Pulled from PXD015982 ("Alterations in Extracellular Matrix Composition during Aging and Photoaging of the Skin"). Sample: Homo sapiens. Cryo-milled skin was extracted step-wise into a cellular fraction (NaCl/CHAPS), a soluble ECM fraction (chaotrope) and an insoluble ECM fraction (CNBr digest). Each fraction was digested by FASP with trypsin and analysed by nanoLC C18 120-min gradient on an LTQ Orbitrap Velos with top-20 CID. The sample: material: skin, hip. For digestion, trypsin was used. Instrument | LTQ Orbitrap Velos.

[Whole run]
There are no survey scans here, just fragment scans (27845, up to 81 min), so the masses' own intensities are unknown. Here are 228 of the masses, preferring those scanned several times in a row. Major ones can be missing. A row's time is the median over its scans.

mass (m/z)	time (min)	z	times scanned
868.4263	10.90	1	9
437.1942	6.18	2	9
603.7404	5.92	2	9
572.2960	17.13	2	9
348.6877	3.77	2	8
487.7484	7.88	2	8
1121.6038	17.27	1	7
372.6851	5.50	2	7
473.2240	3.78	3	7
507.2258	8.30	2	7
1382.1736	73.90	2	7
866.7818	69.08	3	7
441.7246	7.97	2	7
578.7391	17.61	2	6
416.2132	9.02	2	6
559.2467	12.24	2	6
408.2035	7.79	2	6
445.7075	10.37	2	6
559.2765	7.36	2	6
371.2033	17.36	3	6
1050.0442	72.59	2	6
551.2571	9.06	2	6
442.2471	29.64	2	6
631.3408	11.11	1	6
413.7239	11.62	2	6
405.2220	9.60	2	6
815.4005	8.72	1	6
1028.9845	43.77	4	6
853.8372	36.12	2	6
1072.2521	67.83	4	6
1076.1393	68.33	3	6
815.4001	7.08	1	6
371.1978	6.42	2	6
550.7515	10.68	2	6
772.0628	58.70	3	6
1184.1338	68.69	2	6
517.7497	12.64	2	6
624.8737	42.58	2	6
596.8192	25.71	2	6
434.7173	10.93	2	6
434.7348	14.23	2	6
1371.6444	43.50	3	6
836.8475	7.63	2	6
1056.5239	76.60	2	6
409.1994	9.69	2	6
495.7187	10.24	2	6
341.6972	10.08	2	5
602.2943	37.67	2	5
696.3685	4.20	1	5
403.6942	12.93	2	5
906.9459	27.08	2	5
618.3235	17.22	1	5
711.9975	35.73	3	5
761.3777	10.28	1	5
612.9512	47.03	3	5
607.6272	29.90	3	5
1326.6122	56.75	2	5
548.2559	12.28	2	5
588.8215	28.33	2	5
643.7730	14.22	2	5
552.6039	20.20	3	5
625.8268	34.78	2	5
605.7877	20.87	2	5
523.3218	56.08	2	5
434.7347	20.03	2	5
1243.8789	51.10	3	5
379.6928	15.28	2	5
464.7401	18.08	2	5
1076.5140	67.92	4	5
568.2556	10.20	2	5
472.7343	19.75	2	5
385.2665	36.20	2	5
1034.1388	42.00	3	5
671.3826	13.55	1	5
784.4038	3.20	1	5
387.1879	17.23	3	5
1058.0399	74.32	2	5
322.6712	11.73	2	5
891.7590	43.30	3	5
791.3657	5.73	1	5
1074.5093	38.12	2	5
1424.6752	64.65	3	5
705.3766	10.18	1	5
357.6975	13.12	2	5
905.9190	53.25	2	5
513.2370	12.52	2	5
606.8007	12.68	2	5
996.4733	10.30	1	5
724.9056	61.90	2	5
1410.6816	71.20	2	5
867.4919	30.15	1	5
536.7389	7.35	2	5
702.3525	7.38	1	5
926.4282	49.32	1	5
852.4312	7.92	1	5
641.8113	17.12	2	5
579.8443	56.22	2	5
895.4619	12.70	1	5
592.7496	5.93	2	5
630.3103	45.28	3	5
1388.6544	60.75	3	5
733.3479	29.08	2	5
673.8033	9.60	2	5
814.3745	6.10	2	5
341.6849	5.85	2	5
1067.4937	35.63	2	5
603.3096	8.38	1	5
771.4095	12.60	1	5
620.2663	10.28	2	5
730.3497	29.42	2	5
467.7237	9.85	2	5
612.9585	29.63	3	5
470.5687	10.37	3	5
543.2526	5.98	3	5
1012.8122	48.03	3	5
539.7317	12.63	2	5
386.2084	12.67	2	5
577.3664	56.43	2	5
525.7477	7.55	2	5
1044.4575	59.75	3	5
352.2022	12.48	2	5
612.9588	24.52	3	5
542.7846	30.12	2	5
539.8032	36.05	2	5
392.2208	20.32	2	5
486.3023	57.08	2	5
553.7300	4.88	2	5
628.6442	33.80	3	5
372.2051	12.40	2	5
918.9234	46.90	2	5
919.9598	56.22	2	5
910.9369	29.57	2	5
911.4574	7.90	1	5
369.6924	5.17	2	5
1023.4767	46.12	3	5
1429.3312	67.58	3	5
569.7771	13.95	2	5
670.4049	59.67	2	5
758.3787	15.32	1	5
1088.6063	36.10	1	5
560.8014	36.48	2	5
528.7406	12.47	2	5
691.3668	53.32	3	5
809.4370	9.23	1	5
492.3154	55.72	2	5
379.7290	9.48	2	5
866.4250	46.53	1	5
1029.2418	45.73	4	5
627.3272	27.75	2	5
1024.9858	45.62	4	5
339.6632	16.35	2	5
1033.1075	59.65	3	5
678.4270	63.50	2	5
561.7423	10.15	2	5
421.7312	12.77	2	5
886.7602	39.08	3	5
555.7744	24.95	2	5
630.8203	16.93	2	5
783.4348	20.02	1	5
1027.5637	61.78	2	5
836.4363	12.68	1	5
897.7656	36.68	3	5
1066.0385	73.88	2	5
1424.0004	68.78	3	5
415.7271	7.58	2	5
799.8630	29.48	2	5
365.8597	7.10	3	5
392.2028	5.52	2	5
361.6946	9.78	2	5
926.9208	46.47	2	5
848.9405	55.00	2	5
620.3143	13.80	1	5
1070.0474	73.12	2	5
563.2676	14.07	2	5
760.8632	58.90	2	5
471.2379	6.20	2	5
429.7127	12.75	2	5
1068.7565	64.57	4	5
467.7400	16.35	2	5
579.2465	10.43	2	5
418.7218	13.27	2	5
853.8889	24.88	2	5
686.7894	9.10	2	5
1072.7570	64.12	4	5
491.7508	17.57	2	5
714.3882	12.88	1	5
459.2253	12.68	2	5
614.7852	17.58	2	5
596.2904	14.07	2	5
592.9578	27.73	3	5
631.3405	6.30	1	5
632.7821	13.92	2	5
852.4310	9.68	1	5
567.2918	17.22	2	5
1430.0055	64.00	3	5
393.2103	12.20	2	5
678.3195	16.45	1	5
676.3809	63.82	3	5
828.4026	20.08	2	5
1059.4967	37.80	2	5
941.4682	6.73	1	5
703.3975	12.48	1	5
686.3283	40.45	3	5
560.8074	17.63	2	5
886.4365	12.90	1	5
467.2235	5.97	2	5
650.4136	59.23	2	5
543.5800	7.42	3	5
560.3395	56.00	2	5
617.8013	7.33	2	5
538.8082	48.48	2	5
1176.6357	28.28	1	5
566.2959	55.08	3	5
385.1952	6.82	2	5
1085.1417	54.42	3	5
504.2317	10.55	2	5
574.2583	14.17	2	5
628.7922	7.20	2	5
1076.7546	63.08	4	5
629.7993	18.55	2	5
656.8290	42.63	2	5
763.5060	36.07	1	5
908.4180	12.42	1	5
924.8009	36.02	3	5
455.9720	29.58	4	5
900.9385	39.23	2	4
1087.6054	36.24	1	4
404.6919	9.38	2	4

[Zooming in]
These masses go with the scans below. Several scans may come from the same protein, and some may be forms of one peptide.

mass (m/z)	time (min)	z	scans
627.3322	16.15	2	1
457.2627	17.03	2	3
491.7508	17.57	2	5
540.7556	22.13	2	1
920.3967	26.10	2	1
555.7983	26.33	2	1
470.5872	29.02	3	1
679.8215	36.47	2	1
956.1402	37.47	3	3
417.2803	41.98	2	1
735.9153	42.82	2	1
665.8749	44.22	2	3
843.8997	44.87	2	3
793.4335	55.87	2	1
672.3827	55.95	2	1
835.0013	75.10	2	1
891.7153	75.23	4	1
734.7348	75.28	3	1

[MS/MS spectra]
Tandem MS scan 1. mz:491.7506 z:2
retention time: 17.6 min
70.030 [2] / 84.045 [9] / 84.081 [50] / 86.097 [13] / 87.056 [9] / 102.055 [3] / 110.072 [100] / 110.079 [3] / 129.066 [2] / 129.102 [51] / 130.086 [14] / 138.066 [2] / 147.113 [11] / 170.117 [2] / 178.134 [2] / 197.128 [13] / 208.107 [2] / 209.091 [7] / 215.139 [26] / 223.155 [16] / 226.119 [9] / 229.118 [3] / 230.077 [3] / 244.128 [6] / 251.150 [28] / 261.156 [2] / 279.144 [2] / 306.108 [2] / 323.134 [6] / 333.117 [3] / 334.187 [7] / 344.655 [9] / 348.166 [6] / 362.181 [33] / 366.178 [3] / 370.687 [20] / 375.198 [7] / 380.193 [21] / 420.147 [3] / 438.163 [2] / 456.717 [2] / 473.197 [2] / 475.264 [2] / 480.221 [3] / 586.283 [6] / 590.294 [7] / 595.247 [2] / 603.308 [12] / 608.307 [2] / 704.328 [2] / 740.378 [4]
Top hit: ELHLDNNK
Est. probability: 95%
From: Decorin (DCN, P07585) (or a close relative)
Assigned peaks: y1 = 147.113, y2 = 261.156, y3 = 375.198, y5 = 603.308, y6 = 740.378, y6 2+ = 370.687, b3 = 380.193, b5 = 608.307, y1-H2O = 129.102, y1-NH3 = 130.086, y2-NH3 = 244.128, y4-NH3 = 473.197, y5-NH3 = 586.283, b3-H2O = 362.181, b4-H2O = 475.264, b5-H2O = 590.294, b6-H2O = 704.328, a1 = 102.055, a2 = 215.139, int. LH-CO = 223.155, int. LD = 229.118, int. DN = 230.077, int. LH = 251.150, int. HLD = 366.178, int. HLDN = 480.221, imm. E-H2O = 84.045, imm. K-NH3 = 84.081, imm. L/I = 86.097, imm. N = 87.056, imm. H = 110.072

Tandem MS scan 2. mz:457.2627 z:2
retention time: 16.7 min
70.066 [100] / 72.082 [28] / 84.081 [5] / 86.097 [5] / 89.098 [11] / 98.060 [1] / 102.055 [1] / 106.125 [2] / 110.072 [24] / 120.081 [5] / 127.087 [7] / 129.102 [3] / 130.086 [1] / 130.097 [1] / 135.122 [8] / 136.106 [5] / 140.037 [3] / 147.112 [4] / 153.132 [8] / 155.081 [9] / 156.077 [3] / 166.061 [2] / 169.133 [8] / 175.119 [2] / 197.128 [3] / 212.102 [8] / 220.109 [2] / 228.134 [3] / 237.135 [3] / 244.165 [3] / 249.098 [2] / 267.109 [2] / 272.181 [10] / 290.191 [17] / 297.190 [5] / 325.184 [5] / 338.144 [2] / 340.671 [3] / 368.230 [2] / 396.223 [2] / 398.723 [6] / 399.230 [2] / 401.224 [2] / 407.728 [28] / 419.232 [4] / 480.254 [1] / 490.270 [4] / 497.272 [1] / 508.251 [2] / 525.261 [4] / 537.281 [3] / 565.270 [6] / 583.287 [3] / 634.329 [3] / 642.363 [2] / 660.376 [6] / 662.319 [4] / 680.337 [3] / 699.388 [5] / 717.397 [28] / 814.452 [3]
Top hit: VPGGLAEHK[+6.0201]
Est. probability: 99%
From: Decorin (DCN, P07585)
Assigned peaks: y1 = 153.132, y2 = 290.191, y3 = 419.232, y4 = 490.270, y6 = 660.376, y7 = 717.397, y8 = 814.452, y8 2+ = 407.728, b2 = 197.128, y1-H2O = 135.122, y1-NH3 = 136.106, y2-H2O = 272.181, y3-H2O = 401.224, y6-H2O = 642.363, y7-H2O = 699.388, y8-H2O 2+ = 398.723, a2 = 169.133, int. PG-CO = 127.087, int. PG = 155.081, int. PGG = 212.102, int. GGL = 228.134, int. EH-H2O = 249.098, int. EH = 267.109, int. PGGL = 325.184, int. AEH = 338.144, int. PGGLA = 396.223, imm. P = 70.066, imm. V = 72.082, imm. L/I = 86.097, imm. E = 102.055, imm. H = 110.072

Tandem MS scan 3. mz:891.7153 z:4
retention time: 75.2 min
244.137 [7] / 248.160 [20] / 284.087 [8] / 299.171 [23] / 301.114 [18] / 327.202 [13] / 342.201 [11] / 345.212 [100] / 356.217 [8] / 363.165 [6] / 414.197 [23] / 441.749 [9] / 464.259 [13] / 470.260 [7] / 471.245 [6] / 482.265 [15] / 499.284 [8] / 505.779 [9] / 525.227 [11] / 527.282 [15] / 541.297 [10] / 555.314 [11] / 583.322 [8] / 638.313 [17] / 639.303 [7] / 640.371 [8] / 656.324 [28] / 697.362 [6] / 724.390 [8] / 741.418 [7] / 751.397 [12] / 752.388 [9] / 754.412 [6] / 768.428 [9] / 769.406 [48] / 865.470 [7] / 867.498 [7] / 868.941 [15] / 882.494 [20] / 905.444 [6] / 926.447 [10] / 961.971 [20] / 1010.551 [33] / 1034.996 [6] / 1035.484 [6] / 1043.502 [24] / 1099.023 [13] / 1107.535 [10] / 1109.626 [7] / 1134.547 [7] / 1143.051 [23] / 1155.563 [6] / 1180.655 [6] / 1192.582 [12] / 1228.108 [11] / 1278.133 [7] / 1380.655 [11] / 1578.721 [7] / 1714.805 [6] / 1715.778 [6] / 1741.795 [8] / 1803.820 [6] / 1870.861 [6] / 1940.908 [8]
Top hit: LEIGQDLIQVAVAQYADTVRPEFYFNTHPTK
Est. probability: 90%
From: Collagen alpha-3(VI) chain (COL6A3, P12111)
Assigned peaks: y2 = 248.160, y3 = 345.212, y5 = 583.322, y6 = 697.362, y11 = 1380.655, y14 2+ = 868.941, y15 2+ = 926.447, y16 2+ = 961.971, y17 2+ = 1043.502, y18 2+ = 1107.535, y19 2+ = 1143.051, y20 2+ = 1192.582, y21 2+ = 1228.108, b3 = 356.217, b5 = 541.297, b6 = 656.324, b7 = 769.406, b8 = 882.494, b9 = 1010.551, b10 = 1109.626, b11 = 1180.655, y3-H2O = 327.202, y4-H2O = 464.259, y17-NH3 2+ = 1034.996, y18-NH3 2+ = 1099.023, y19-NH3 2+ = 1134.547, b6-H2O = 638.313, b6-NH3 = 639.303, b7-H2O = 751.397, b7-NH3 = 752.388, b8-NH3 = 865.470, a7 = 741.418, int. IGQ = 299.171, int. GQD = 301.114, int. DLI = 342.201, int. AQY = 363.165, int. IGQD = 414.197, int. QDLI = 470.260

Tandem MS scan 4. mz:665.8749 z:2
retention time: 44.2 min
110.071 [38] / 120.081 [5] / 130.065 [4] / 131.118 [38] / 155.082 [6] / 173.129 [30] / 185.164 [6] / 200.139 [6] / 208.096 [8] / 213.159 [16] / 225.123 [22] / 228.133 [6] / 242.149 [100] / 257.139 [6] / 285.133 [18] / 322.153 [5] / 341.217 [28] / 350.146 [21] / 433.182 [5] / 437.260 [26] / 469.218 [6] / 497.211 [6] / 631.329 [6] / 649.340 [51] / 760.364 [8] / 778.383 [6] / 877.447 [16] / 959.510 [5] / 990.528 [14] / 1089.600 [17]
Top hit: IQVLVEPDHFK[+6.0201]
Est. probability: 99%
From: Galectin-3 (LGALS3, P17931)
Assigned peaks: y3 = 437.260, y5 = 649.340, y6 = 778.383, y7 = 877.447, y8 = 990.528, y9 = 1089.600, b2 = 242.149, b3 = 341.217, y5-H2O = 631.329, y6-H2O = 760.364, b2-NH3 = 225.123, int. VL-CO = 185.164, int. QV-CO = 200.139, int. VL = 213.159, int. QV = 228.133, int. HF-CO = 257.139, int. HF = 285.133, int. PDH = 350.146, int. PDHF = 497.211, imm. H = 110.071, imm. F = 120.081

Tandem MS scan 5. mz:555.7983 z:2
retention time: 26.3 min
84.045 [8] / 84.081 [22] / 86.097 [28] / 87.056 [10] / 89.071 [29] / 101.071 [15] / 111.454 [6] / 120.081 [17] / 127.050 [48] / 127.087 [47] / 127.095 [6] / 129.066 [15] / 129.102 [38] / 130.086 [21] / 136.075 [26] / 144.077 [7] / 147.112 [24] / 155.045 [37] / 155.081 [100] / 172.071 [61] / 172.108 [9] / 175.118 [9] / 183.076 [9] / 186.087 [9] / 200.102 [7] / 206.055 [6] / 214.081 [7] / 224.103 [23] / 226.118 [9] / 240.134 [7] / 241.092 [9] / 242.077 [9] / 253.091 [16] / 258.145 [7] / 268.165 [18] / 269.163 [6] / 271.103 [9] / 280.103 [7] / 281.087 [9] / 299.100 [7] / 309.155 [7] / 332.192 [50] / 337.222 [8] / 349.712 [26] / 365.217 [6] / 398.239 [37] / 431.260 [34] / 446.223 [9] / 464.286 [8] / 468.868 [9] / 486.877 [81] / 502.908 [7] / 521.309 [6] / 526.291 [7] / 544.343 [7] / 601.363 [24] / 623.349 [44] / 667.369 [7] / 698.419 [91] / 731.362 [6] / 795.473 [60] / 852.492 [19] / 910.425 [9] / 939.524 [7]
Top hit: GNSGPPGIVGQK
Est. probability: 99%
From: Collagen alpha-3(VI) chain (COL6A3, P12111)
Assigned peaks: y1 = 147.112, y3 = 332.192, y4 = 431.260, y5 = 544.343, y6 = 601.363, y7 = 698.419, y7 2+ = 349.712, y8 = 795.473, y8 2+ = 398.239, y9 = 852.492, y10 = 939.524, b2 = 172.071, y1-H2O = 129.102, y1-NH3 = 130.086, y2-NH3 = 258.145, b2-NH3 = 155.045, b3-H2O = 241.092, b3-NH3 = 242.077, b4-NH3 = 299.100, a2 = 144.077, int. GP-CO = 127.087, int. GP = 155.081, int. GQ = 186.087, int. PGI = 268.165, int. GPPG = 309.155, int. PPGI = 365.217, int. PPGIV = 464.286, int. PPGIVG = 521.309, imm. Q-NH3 = 84.045, imm. K-NH3 = 84.081, imm. L/I = 86.097, imm. N = 87.056, imm. Q = 101.071

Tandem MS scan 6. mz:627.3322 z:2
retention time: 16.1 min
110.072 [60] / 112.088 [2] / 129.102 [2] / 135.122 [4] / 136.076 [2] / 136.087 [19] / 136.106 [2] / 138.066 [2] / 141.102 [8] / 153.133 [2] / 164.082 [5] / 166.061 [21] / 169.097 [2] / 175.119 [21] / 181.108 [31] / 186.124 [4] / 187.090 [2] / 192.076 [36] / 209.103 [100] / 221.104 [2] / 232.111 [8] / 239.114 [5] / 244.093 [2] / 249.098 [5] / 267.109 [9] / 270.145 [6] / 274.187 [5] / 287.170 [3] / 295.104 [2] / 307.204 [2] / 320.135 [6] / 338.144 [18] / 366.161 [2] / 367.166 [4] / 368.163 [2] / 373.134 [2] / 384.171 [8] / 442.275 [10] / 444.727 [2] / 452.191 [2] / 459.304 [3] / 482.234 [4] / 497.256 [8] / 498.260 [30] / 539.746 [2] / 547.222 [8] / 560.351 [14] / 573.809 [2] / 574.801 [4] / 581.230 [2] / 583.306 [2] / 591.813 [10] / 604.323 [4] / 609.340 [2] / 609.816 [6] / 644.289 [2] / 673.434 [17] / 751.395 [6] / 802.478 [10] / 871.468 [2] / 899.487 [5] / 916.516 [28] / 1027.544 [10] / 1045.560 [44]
Top hit: AHENEITK[+57.0215]VR
Est. probability: 90%
From: Decorin (DCN, P07585)
Assigned peaks: y1 = 175.119, y2 = 274.187, y3 = 459.304, y4 = 560.351, y5 = 673.434, y6 = 802.478, y7 = 916.516, y8 = 1045.560, y9 2+ = 591.813, b2 = 209.103, b3 = 338.144, b4 = 452.191, b5 = 581.230, y3-NH3 = 442.275, y7-NH3 = 899.487, y8-H2O = 1027.544, y9-NH3 2+ = 583.306, b3-H2O = 320.135, b8-NH3 2+ = 482.234, a2 = 181.108, int. HE-CO = 239.114, int. EN = 244.093, int. HE-H2O = 249.098, int. HE = 267.109, int. TK[+57.0215] = 287.170, int. ENE = 373.134, imm. H = 110.072, imm. R-NH3 = 112.088

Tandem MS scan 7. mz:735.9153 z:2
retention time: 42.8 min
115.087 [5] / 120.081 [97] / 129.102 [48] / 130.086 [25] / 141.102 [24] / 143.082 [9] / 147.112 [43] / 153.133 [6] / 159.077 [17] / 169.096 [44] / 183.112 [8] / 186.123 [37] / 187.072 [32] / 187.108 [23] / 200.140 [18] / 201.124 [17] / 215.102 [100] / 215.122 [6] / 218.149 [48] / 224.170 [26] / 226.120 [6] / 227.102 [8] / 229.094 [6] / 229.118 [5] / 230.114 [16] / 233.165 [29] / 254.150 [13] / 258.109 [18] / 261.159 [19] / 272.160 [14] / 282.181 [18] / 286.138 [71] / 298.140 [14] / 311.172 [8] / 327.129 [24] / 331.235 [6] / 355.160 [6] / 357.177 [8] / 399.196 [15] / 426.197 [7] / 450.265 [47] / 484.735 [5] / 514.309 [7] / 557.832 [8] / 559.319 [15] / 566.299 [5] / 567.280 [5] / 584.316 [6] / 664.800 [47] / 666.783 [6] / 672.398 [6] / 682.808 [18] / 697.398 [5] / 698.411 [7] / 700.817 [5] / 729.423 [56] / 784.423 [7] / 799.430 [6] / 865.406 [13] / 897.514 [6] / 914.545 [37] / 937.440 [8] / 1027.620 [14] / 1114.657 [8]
Top hit: VDAASLK[+57.0215]GLNNLAK
Est. probability: 90%
From: Decorin (DCN, P07585)
Assigned peaks: y1 = 147.112, y2 = 218.149, y3 = 331.235, y5 = 559.319, y6 = 672.398, y7 = 729.423, y8 = 914.545, y9 = 1027.620, y10 = 1114.657, y10 2+ = 557.832, b2 = 215.102, b3 = 286.138, b4 = 357.177, b8 = 799.430, y1-H2O = 129.102, y1-NH3 = 130.086, y2-H2O = 200.140, y2-NH3 = 201.124, y8-NH3 = 897.514, b5-H2O = 426.197, a2 = 187.108, int. AAS = 230.114, int. ASL-H2O = 254.150, int. DAA = 258.109, int. ASL = 272.160, int. GLNN = 399.196

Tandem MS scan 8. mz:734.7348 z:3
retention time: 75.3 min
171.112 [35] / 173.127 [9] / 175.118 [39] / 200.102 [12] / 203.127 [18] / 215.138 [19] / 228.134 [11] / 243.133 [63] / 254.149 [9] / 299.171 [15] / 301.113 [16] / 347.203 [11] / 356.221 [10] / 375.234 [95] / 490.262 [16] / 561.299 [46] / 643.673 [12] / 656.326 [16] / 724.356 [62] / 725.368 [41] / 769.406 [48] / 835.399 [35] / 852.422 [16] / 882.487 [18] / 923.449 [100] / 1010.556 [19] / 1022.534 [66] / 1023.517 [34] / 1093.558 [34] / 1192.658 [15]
Against scan 3, the neutral mass is about 1361.65 Da lighter. Shared peaks include that scan's b3, b6, b7, b8 and b9.
Top hit: LEIGQDLIQVAVAQYADTVR
Est. probability: 90%
From: Collagen alpha-3(VI) chain (COL6A3, P12111)
Assigned peaks: y1 = 175.118, y3 = 375.234, y4 = 490.262, y5 = 561.299, y6 = 724.356, y7 = 852.422, y8 = 923.449, y9 = 1022.534, y10 = 1093.558, b2 = 243.133, b3 = 356.221, b6 = 656.326, b7 = 769.406, b8 = 882.487, b9 = 1010.556, y7-NH3 = 835.399, a2 = 215.138, int. IG = 171.112, int. AQ = 200.102, int. QV = 228.134, int. IGQ = 299.171, int. GQD = 301.113

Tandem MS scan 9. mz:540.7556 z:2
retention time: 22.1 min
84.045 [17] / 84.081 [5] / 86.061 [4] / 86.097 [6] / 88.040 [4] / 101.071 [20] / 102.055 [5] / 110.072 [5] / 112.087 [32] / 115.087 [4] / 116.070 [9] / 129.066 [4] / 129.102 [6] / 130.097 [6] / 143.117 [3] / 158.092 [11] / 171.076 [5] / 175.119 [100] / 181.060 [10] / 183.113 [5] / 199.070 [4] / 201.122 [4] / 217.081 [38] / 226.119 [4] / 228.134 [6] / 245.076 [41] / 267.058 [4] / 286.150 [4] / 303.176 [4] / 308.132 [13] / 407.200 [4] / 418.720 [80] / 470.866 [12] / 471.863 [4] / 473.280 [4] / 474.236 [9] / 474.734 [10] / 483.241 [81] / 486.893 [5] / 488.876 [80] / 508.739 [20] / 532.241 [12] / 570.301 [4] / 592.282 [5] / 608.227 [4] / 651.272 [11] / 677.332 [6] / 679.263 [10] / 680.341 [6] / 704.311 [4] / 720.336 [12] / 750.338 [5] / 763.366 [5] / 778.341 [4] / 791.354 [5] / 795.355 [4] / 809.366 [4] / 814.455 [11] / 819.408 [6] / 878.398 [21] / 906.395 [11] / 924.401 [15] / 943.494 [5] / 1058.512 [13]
Top hit: DEVQNAVQR with a sodium ion in place of a proton (+21.982 Da); the site is not settled
Est. probability: 90%
From: Collagen alpha-3(VI) chain (COL6A3, P12111)
Assigned peaks: y1 = 175.119, y2 = 303.176, y4 = 473.280, y7 = 814.455, y8 = 943.494, b2 = 267.058, b5 = 608.227, b6 = 679.263, b7 = 778.341, b8 = 906.395, y1-NH3 = 158.092, y2-NH3 = 286.150, y5-NH3 = 570.301, a6 = 651.272, a7 = 750.338, a8 = 878.398, parent-NH3 2+ = 532.241, imm. E-H2O = 84.045, imm. Q = 101.071, imm. E = 102.055, imm. R-NH3 = 112.087

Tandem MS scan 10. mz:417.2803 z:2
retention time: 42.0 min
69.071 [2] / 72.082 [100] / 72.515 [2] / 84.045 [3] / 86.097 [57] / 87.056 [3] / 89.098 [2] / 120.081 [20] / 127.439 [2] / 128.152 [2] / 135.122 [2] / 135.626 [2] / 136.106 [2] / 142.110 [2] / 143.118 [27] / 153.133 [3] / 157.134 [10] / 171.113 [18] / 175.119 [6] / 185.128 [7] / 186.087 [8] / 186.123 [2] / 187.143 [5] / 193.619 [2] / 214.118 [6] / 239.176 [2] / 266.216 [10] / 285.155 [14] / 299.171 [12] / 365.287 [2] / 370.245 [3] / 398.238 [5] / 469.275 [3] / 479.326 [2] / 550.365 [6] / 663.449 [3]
Top hit: VAGAIGIVK[+6.0201]
Est. probability: 90%
From: 5'-3' DNA helicase ZGRF1 (ZGRF1, Q86YA3)
Assigned peaks: y1 = 153.133, y3 = 365.287, y7 = 663.449, b2 = 171.113, b4 = 299.171, b6 = 469.275, y1-H2O = 135.122, y1-NH3 = 136.106, a2 = 143.118, int. AI-CO = 157.134, int. AI = 185.128, imm. V = 72.082, imm. L/I = 86.097

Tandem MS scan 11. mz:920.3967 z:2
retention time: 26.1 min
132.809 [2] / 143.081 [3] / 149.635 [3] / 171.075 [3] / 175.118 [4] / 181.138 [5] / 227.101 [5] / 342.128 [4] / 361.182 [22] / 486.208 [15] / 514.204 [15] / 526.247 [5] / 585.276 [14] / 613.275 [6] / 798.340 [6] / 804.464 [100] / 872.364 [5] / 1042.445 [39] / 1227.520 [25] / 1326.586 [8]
Top hit: GDFGHVGQP[+15.9949]GPP[+15.9949]GEDGER
Est. probability: 35%
From: Collagen alpha-3(V) chain (COL5A3, P25940), if the peptide is right
Assigned peaks: y1 = 175.118, y3 = 361.182, y8 = 872.364, y10 = 1042.445, y12 = 1227.520, y13 = 1326.586, b5 = 514.204, b6 = 613.275, b8 = 798.340, a5 = 486.208, a6 = 585.276, int. P[+15.9949]G-CO = 143.081, int. P[+15.9949]G = 171.075

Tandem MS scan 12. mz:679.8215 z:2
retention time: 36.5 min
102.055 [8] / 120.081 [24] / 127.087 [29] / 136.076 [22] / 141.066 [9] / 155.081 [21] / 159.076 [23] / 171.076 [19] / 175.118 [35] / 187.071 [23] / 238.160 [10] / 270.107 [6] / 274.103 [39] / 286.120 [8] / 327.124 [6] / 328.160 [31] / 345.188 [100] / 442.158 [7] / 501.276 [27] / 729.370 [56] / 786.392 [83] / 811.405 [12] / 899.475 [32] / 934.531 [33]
Top hit: GETGDLGPMGVP[+15.9949]GR
Est. probability: 75%
From: Collagen alpha-3(VI) chain (COL6A3, P12111), if the peptide is right
Assigned peaks: y1 = 175.118, y3 = 345.188, y5 = 501.276, y7 = 729.370, y8 = 786.392, y9 = 899.475, b2 = 187.071, y3-NH3 = 328.160, b3-H2O = 270.107, b5-H2O = 442.158, a2 = 159.076, int. GP-CO = 127.087, int. GP = 155.081, int. P[+15.9949]G = 171.076, int. TGD = 274.103, int. GPM = 286.120, imm. E = 102.055

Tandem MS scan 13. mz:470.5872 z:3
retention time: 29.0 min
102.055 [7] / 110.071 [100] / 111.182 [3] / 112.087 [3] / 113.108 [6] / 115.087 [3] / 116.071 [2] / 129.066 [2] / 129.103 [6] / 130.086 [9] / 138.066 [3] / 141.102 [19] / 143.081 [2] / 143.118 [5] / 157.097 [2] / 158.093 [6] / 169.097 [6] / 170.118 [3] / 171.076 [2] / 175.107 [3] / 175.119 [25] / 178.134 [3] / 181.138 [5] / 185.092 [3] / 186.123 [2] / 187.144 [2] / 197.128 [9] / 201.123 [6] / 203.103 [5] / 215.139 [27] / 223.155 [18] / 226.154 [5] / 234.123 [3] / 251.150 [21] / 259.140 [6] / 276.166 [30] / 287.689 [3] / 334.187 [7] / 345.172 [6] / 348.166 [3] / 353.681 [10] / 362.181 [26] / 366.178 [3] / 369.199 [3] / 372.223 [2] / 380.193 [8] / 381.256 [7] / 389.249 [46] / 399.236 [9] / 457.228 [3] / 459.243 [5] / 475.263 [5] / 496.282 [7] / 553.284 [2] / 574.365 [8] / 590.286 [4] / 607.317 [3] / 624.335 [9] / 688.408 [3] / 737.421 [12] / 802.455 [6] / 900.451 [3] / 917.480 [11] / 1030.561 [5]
Against scan 1, this peptide measures about 427.25 Da heavier. Shared peaks include that scan's b3. Moved by the same mass: that scan's y1 to 574.365 (y4 here), y2 to 688.408 (y5 here), y3 to 802.455 (y6 here), y5 to 1030.561 (y8 here).
Top hit: ELHLDNNK[+57.0215]LTR
Est. probability: 90%
From: Decorin (DCN, P07585)
Assigned peaks: y1 = 175.119, y2 = 276.166, y3 = 389.249, y4 = 574.365, y4 2+ = 287.689, y5 = 688.408, y6 = 802.455, y7 = 917.480, y7 2+ = 459.243, y8 = 1030.561, b3 = 380.193, y1-NH3 = 158.093, y2-NH3 = 259.140, y3-NH3 = 372.223, y3-H2O 2+ = 186.123, y7-NH3 = 900.451, b3-H2O = 362.181, b4-H2O = 475.263, b5-H2O = 590.286, a1 = 102.055, a2 = 215.139, int. LH-CO = 223.155, int. LH = 251.150, int. HLD = 366.178, imm. H = 110.071, imm. R-NH3 = 112.087

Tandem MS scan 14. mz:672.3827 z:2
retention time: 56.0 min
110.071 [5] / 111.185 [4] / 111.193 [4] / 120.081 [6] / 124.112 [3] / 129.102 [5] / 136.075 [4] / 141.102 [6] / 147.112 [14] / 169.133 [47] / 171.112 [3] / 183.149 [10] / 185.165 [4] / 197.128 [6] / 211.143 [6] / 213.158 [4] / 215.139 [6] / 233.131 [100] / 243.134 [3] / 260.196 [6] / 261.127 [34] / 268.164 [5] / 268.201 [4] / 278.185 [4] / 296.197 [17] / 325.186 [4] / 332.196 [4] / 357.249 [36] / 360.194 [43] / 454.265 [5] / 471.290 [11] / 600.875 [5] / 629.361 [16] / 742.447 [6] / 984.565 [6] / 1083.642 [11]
Top hit: M[+15.9949]IVIELGTNPLK
Est. probability: 99%
From: Decorin (DCN, P07585)
Assigned peaks: y1 = 147.112, y2 = 260.196, y3 = 357.249, y4 = 471.290, y6 = 629.361, y7 = 742.447, y9 = 984.565, y10 = 1083.642, b2 = 261.127, b3 = 360.194, y1-H2O = 129.102, y4-NH3 = 454.265, b2-CH4SO = 197.128, b3-CH4SO = 296.197, a2 = 233.131, a3 = 332.196, int. LG = 171.112, int. PL-CO = 183.149, int. IV-CO = 185.165, int. PL = 211.143, int. IV = 213.158, int. IE-CO = 215.139, int. IE = 243.134, int. NPL = 325.186

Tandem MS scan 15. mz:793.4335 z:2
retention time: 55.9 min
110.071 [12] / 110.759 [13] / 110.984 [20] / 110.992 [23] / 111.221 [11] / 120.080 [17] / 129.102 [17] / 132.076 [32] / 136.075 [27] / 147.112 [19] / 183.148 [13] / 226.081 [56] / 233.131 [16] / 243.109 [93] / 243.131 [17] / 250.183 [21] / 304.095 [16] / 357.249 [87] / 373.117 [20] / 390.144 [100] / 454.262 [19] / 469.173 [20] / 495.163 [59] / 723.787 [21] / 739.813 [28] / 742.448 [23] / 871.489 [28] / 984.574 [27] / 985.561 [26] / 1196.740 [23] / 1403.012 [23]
Compared with scan 14, this peptide measures about 242.10 Da heavier. Shared peaks include scan 14's y1, y3, y7 and y9.
Top hit: NQM[+15.9949]IVIELGTNPLK
Est. probability: 99%
From: Decorin (DCN, P07585)
Assigned peaks: y1 = 147.112, y3 = 357.249, y7 = 742.448, y8 = 871.489, y9 = 984.574, y11 = 1196.740, b2 = 243.109, b3 = 390.144, y1-H2O = 129.102, y4-NH3 = 454.262, b2-NH3 = 226.081, b3-NH3 = 373.117

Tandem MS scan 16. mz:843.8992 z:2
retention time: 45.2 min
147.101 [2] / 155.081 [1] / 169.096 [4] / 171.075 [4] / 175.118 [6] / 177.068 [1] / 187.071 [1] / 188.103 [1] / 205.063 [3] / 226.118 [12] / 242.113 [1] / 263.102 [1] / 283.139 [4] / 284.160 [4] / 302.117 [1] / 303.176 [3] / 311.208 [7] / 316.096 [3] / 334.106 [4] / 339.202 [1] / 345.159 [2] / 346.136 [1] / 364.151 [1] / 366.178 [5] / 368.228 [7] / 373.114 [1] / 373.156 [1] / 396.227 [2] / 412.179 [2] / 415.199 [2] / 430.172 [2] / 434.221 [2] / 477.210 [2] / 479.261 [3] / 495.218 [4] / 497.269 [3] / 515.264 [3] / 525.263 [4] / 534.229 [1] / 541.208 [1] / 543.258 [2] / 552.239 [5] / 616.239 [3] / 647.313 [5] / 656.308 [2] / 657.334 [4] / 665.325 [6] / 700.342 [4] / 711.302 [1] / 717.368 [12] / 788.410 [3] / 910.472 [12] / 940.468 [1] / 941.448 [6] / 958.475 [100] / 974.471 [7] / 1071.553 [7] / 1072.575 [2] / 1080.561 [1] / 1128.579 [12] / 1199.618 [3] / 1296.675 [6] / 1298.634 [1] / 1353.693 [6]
Top hit: not identified

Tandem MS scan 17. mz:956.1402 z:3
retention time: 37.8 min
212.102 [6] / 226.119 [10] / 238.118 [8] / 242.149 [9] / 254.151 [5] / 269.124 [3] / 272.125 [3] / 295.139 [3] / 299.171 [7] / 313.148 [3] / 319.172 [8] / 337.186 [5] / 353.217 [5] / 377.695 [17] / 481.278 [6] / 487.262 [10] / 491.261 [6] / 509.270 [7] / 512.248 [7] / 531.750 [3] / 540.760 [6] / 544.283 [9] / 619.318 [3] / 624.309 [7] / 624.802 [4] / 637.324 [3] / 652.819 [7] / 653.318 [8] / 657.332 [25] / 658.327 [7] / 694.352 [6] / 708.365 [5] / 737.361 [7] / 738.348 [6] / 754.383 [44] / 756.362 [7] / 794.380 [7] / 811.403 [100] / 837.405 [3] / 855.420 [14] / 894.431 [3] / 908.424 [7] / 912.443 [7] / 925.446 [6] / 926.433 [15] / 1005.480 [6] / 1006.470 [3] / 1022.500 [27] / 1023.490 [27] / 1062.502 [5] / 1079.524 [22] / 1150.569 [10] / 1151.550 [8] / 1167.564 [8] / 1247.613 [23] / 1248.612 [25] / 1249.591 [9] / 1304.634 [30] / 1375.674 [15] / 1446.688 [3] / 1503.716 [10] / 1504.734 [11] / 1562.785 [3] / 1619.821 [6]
Top hit: no reliable match

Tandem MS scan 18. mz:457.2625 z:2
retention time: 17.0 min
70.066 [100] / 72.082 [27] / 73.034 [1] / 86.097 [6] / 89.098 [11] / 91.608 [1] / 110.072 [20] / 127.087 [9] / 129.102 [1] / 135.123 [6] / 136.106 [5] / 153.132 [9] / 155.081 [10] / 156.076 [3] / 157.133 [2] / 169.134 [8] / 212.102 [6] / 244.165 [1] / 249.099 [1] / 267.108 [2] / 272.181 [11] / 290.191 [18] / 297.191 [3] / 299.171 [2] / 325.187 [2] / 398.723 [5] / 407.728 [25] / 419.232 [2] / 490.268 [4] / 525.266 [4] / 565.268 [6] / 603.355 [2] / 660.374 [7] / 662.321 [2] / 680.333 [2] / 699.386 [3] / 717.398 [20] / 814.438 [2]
The same precursor as scan 2 and at about the same time. The peaks in common include scan 2's y1, y2, y3, y4, y6, y7 and y8 2+.
Top hit: VPGGLAEHK[+6.0201]
Est. probability: 99%
From: Decorin (DCN, P07585)
Assigned peaks: y1 = 153.132, y2 = 290.191, y3 = 419.232, y4 = 490.268, y5 = 603.355, y6 = 660.374, y7 = 717.398, y8 2+ = 407.728, y1-H2O = 135.123, y1-NH3 = 136.106, y2-H2O = 272.181, y7-H2O = 699.386, y8-H2O 2+ = 398.723, a2 = 169.134, int. PG-CO = 127.087, int. PG = 155.081, int. PGG = 212.102, int. EH-H2O = 249.099, int. EH = 267.108, int. GGLA = 299.171, int. PGGL = 325.187, int. PGGLAE = 525.266, imm. P = 70.066, imm. V = 72.082, imm. L/I = 86.097, imm. H = 110.072

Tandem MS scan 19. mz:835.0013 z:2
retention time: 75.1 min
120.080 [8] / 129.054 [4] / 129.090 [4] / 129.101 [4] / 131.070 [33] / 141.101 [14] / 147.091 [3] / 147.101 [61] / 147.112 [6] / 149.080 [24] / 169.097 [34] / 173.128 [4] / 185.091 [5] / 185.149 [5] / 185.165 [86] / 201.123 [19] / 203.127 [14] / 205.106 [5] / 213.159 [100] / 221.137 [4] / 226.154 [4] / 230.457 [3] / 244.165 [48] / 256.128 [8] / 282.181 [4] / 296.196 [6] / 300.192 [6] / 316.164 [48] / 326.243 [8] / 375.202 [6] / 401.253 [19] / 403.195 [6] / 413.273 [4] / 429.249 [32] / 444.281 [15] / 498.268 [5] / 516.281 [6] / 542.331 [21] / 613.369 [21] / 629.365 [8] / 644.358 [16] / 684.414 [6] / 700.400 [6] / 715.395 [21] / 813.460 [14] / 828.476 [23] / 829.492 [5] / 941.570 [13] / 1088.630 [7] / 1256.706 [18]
Top hit: IVLSPAFILAAESLPK
Est. probability: 99%
From: Collagen alpha-3(VI) chain (COL6A3, P12111)
Assigned peaks: y1 = 147.112, y2 = 244.165, y4 = 444.281, y6 = 644.358, y7 = 715.395, y8 = 828.476, y9 = 941.570, y10 = 1088.630, y12 = 1256.706, b2 = 213.159, b3 = 326.243, b4 = 413.273, y1-H2O = 129.101, y2-H2O = 226.154, a2 = 185.165, int. PA-CO = 141.101, int. PA = 169.097, int. LS-CO = 173.128, int. SP = 185.091, int. LS = 201.123, int. SPA = 256.128, int. VLS-H2O = 282.181, int. VLS = 300.192, int. PAF = 316.164, int. SPAF = 403.195, int. PAFI = 429.249, int. PAFIL = 542.331, int. PAFILA = 613.369, imm. F = 120.080

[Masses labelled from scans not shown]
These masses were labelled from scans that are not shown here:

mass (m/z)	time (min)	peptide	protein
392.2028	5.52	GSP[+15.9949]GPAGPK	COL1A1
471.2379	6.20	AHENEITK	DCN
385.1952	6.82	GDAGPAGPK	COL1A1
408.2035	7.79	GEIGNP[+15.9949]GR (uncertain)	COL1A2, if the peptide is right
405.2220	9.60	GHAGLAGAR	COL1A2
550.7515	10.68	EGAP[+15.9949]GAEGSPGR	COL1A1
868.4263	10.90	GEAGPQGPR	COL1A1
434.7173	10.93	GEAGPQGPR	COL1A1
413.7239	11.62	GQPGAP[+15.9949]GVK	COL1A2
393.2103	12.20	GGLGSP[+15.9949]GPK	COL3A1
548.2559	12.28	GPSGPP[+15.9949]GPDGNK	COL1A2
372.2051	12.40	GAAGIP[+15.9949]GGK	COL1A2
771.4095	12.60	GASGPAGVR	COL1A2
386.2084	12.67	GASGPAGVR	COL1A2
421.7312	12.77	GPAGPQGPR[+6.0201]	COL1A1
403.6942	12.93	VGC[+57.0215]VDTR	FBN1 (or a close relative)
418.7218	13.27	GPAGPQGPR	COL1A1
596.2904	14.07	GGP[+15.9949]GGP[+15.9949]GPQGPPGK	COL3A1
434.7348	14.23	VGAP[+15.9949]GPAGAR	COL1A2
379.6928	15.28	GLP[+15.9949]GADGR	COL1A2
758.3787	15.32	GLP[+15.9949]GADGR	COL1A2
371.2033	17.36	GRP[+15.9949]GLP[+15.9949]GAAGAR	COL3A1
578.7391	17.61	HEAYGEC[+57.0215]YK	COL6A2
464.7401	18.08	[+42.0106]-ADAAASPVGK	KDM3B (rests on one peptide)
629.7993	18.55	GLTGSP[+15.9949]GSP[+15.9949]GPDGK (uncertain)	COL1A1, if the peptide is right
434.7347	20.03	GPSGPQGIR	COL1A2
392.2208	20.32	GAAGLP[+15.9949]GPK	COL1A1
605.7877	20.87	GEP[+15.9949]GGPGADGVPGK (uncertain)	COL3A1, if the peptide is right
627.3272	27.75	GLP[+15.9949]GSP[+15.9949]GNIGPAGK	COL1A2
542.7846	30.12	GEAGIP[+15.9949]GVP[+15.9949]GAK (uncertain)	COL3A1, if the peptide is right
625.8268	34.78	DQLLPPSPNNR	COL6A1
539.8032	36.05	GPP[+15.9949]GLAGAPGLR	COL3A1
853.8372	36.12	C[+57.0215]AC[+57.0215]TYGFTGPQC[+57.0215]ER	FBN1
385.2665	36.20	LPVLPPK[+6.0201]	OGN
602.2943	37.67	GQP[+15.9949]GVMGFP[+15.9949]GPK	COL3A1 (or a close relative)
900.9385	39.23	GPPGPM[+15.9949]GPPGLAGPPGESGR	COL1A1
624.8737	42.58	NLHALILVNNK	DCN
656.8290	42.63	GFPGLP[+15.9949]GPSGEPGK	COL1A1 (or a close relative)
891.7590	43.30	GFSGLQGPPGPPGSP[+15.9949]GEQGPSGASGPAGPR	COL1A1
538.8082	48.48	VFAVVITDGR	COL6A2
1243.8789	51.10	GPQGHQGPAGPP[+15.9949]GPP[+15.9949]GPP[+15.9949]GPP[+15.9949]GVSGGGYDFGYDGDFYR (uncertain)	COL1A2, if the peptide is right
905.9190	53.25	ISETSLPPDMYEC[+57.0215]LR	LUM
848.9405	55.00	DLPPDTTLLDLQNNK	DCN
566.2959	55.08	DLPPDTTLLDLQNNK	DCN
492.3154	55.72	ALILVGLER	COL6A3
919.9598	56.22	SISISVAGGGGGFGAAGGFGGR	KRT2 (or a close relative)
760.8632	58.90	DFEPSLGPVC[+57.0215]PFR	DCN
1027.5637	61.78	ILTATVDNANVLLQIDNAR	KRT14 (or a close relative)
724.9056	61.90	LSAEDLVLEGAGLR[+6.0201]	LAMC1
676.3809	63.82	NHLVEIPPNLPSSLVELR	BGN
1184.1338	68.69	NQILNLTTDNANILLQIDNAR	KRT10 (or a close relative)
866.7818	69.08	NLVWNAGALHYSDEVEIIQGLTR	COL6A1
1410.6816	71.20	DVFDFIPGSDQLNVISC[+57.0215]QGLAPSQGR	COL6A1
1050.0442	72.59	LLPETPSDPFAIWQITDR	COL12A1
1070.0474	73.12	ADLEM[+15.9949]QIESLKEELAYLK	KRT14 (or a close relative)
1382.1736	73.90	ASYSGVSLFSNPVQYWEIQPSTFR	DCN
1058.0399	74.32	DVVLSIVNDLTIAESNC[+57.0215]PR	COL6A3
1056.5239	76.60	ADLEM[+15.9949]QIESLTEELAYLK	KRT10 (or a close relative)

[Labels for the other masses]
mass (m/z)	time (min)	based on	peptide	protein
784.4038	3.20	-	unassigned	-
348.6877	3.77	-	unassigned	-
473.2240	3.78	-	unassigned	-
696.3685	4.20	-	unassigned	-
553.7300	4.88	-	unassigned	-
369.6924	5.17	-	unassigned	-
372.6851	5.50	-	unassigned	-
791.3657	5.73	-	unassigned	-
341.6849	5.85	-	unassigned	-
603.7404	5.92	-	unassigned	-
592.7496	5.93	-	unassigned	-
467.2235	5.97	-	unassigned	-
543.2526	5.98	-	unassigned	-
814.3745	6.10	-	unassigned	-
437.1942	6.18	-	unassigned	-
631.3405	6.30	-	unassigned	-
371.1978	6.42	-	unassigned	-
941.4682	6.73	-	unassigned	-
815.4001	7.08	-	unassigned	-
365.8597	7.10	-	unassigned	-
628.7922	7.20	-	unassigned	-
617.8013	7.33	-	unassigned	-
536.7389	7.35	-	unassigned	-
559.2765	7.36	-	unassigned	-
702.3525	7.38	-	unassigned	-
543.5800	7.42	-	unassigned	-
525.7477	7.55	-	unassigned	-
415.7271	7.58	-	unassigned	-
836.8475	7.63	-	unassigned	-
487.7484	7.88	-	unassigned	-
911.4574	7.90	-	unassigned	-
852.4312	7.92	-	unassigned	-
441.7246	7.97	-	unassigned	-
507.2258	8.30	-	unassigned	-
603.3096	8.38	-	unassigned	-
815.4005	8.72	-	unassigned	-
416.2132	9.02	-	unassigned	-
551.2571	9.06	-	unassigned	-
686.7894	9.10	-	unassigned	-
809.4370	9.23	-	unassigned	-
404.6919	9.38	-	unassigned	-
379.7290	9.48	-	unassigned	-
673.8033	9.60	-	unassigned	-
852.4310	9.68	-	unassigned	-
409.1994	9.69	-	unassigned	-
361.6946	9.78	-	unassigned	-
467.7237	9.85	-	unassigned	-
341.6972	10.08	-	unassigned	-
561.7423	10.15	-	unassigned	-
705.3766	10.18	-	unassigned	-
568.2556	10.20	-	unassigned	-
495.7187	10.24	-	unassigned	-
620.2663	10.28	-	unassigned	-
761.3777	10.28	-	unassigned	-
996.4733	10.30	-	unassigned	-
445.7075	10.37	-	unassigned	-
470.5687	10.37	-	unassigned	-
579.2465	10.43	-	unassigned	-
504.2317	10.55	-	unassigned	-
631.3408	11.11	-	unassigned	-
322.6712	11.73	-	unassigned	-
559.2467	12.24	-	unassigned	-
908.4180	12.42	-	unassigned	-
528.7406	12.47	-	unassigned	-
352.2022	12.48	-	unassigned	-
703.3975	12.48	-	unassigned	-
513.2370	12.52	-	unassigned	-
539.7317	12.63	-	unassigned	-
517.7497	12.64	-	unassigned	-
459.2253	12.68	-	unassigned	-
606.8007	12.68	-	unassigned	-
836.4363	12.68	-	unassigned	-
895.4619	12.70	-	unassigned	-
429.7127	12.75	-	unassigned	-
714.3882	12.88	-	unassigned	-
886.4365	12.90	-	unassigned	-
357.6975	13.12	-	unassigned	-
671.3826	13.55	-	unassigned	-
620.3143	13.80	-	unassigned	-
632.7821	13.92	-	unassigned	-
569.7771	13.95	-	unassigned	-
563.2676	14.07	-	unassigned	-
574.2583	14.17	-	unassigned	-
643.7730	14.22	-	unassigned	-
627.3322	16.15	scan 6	AHENEITK[+57.0215]VR	DCN
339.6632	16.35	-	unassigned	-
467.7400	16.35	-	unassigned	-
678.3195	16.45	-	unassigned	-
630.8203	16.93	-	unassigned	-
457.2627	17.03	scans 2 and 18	VPGGLAEHK[+6.0201]	DCN
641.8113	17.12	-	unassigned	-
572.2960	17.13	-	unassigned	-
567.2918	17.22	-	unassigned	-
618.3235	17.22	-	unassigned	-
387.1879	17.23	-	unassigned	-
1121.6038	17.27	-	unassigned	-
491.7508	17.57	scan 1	ELHLDNNK	DCN (or a close relative)
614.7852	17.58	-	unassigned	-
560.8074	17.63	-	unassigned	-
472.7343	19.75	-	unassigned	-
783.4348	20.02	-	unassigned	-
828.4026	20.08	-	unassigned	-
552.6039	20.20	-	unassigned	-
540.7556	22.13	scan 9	DEVQNAVQR and a sodium ion in place of a proton (+21.982 Da), position not fixed by the fragments	COL6A3
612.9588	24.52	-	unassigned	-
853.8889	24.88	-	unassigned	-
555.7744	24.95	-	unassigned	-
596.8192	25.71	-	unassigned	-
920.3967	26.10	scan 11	GDFGHVGQP[+15.9949]GPP[+15.9949]GEDGER (only a guess)	COL5A3, if the peptide is right
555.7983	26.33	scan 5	GNSGPPGIVGQK	COL6A3
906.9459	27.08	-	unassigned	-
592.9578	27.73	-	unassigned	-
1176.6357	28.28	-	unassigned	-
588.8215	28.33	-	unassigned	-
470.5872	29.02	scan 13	ELHLDNNK[+57.0215]LTR	DCN
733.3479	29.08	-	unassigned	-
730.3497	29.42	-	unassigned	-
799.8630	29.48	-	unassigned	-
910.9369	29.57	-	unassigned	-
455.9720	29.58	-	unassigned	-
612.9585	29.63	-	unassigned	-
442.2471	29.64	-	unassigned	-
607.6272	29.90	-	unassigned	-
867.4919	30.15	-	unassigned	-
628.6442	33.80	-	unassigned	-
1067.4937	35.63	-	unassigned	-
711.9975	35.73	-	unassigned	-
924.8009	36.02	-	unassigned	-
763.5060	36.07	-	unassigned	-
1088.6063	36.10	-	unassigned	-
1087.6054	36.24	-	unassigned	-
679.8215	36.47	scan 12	GETGDLGPMGVP[+15.9949]GR (uncertain)	COL6A3, if the peptide is right
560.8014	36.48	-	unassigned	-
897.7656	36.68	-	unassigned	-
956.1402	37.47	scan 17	unassigned	-
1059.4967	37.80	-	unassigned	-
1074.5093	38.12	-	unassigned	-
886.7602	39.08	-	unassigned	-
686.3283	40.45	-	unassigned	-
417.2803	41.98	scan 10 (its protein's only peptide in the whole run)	VAGAIGIVK[+6.0201]	ZGRF1 (rests on one peptide)
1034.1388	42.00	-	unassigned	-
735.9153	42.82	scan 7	VDAASLK[+57.0215]GLNNLAK	DCN
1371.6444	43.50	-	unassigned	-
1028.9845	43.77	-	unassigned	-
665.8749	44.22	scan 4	IQVLVEPDHFK[+6.0201]	LGALS3
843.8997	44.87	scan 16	unassigned	-
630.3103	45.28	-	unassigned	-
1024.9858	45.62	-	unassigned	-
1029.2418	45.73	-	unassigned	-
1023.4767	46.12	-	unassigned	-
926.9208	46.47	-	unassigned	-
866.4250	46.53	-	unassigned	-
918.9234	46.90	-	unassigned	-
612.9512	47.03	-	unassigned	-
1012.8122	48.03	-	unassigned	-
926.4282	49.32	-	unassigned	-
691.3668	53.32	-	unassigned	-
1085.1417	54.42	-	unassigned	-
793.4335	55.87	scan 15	NQM[+15.9949]IVIELGTNPLK	DCN
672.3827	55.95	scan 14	M[+15.9949]IVIELGTNPLK	DCN
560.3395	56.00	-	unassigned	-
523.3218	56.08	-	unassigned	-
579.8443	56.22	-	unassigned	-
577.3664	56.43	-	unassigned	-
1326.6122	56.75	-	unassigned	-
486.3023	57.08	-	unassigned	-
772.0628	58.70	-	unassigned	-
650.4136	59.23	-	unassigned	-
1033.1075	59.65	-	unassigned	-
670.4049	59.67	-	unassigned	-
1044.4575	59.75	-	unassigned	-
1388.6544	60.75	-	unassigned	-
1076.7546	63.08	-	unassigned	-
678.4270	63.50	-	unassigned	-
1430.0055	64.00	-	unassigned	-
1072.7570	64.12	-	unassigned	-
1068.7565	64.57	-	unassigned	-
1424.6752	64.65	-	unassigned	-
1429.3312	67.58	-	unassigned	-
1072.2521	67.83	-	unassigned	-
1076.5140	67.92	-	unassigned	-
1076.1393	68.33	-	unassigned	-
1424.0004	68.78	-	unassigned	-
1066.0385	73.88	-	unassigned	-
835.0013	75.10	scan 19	IVLSPAFILAAESLPK	COL6A3
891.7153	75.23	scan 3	LEIGQDLIQVAVAQYADTVRPEFYFNTHPTK	COL6A3
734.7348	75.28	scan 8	LEIGQDLIQVAVAQYADTVR	COL6A3

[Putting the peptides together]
- Scans 1, 2, 6, 7, 13, 14, 15 and 18: 7 peptides of Decorin (DCN, P07585). These scans cover residues 157-166, 174-187, 236-249 and 273-292 of its 359 residues. 1 of the peptides could also come from a close relative.
- Scans 3, 5, 8, 9 and 19: 5 peptides of Collagen alpha-3(VI) chain (COL6A3, P12111). These scans cover residues 475-505, 986-1001, 1293-1301 and 2344-2355 of its 3177 residues. Scan 12 may belong here too.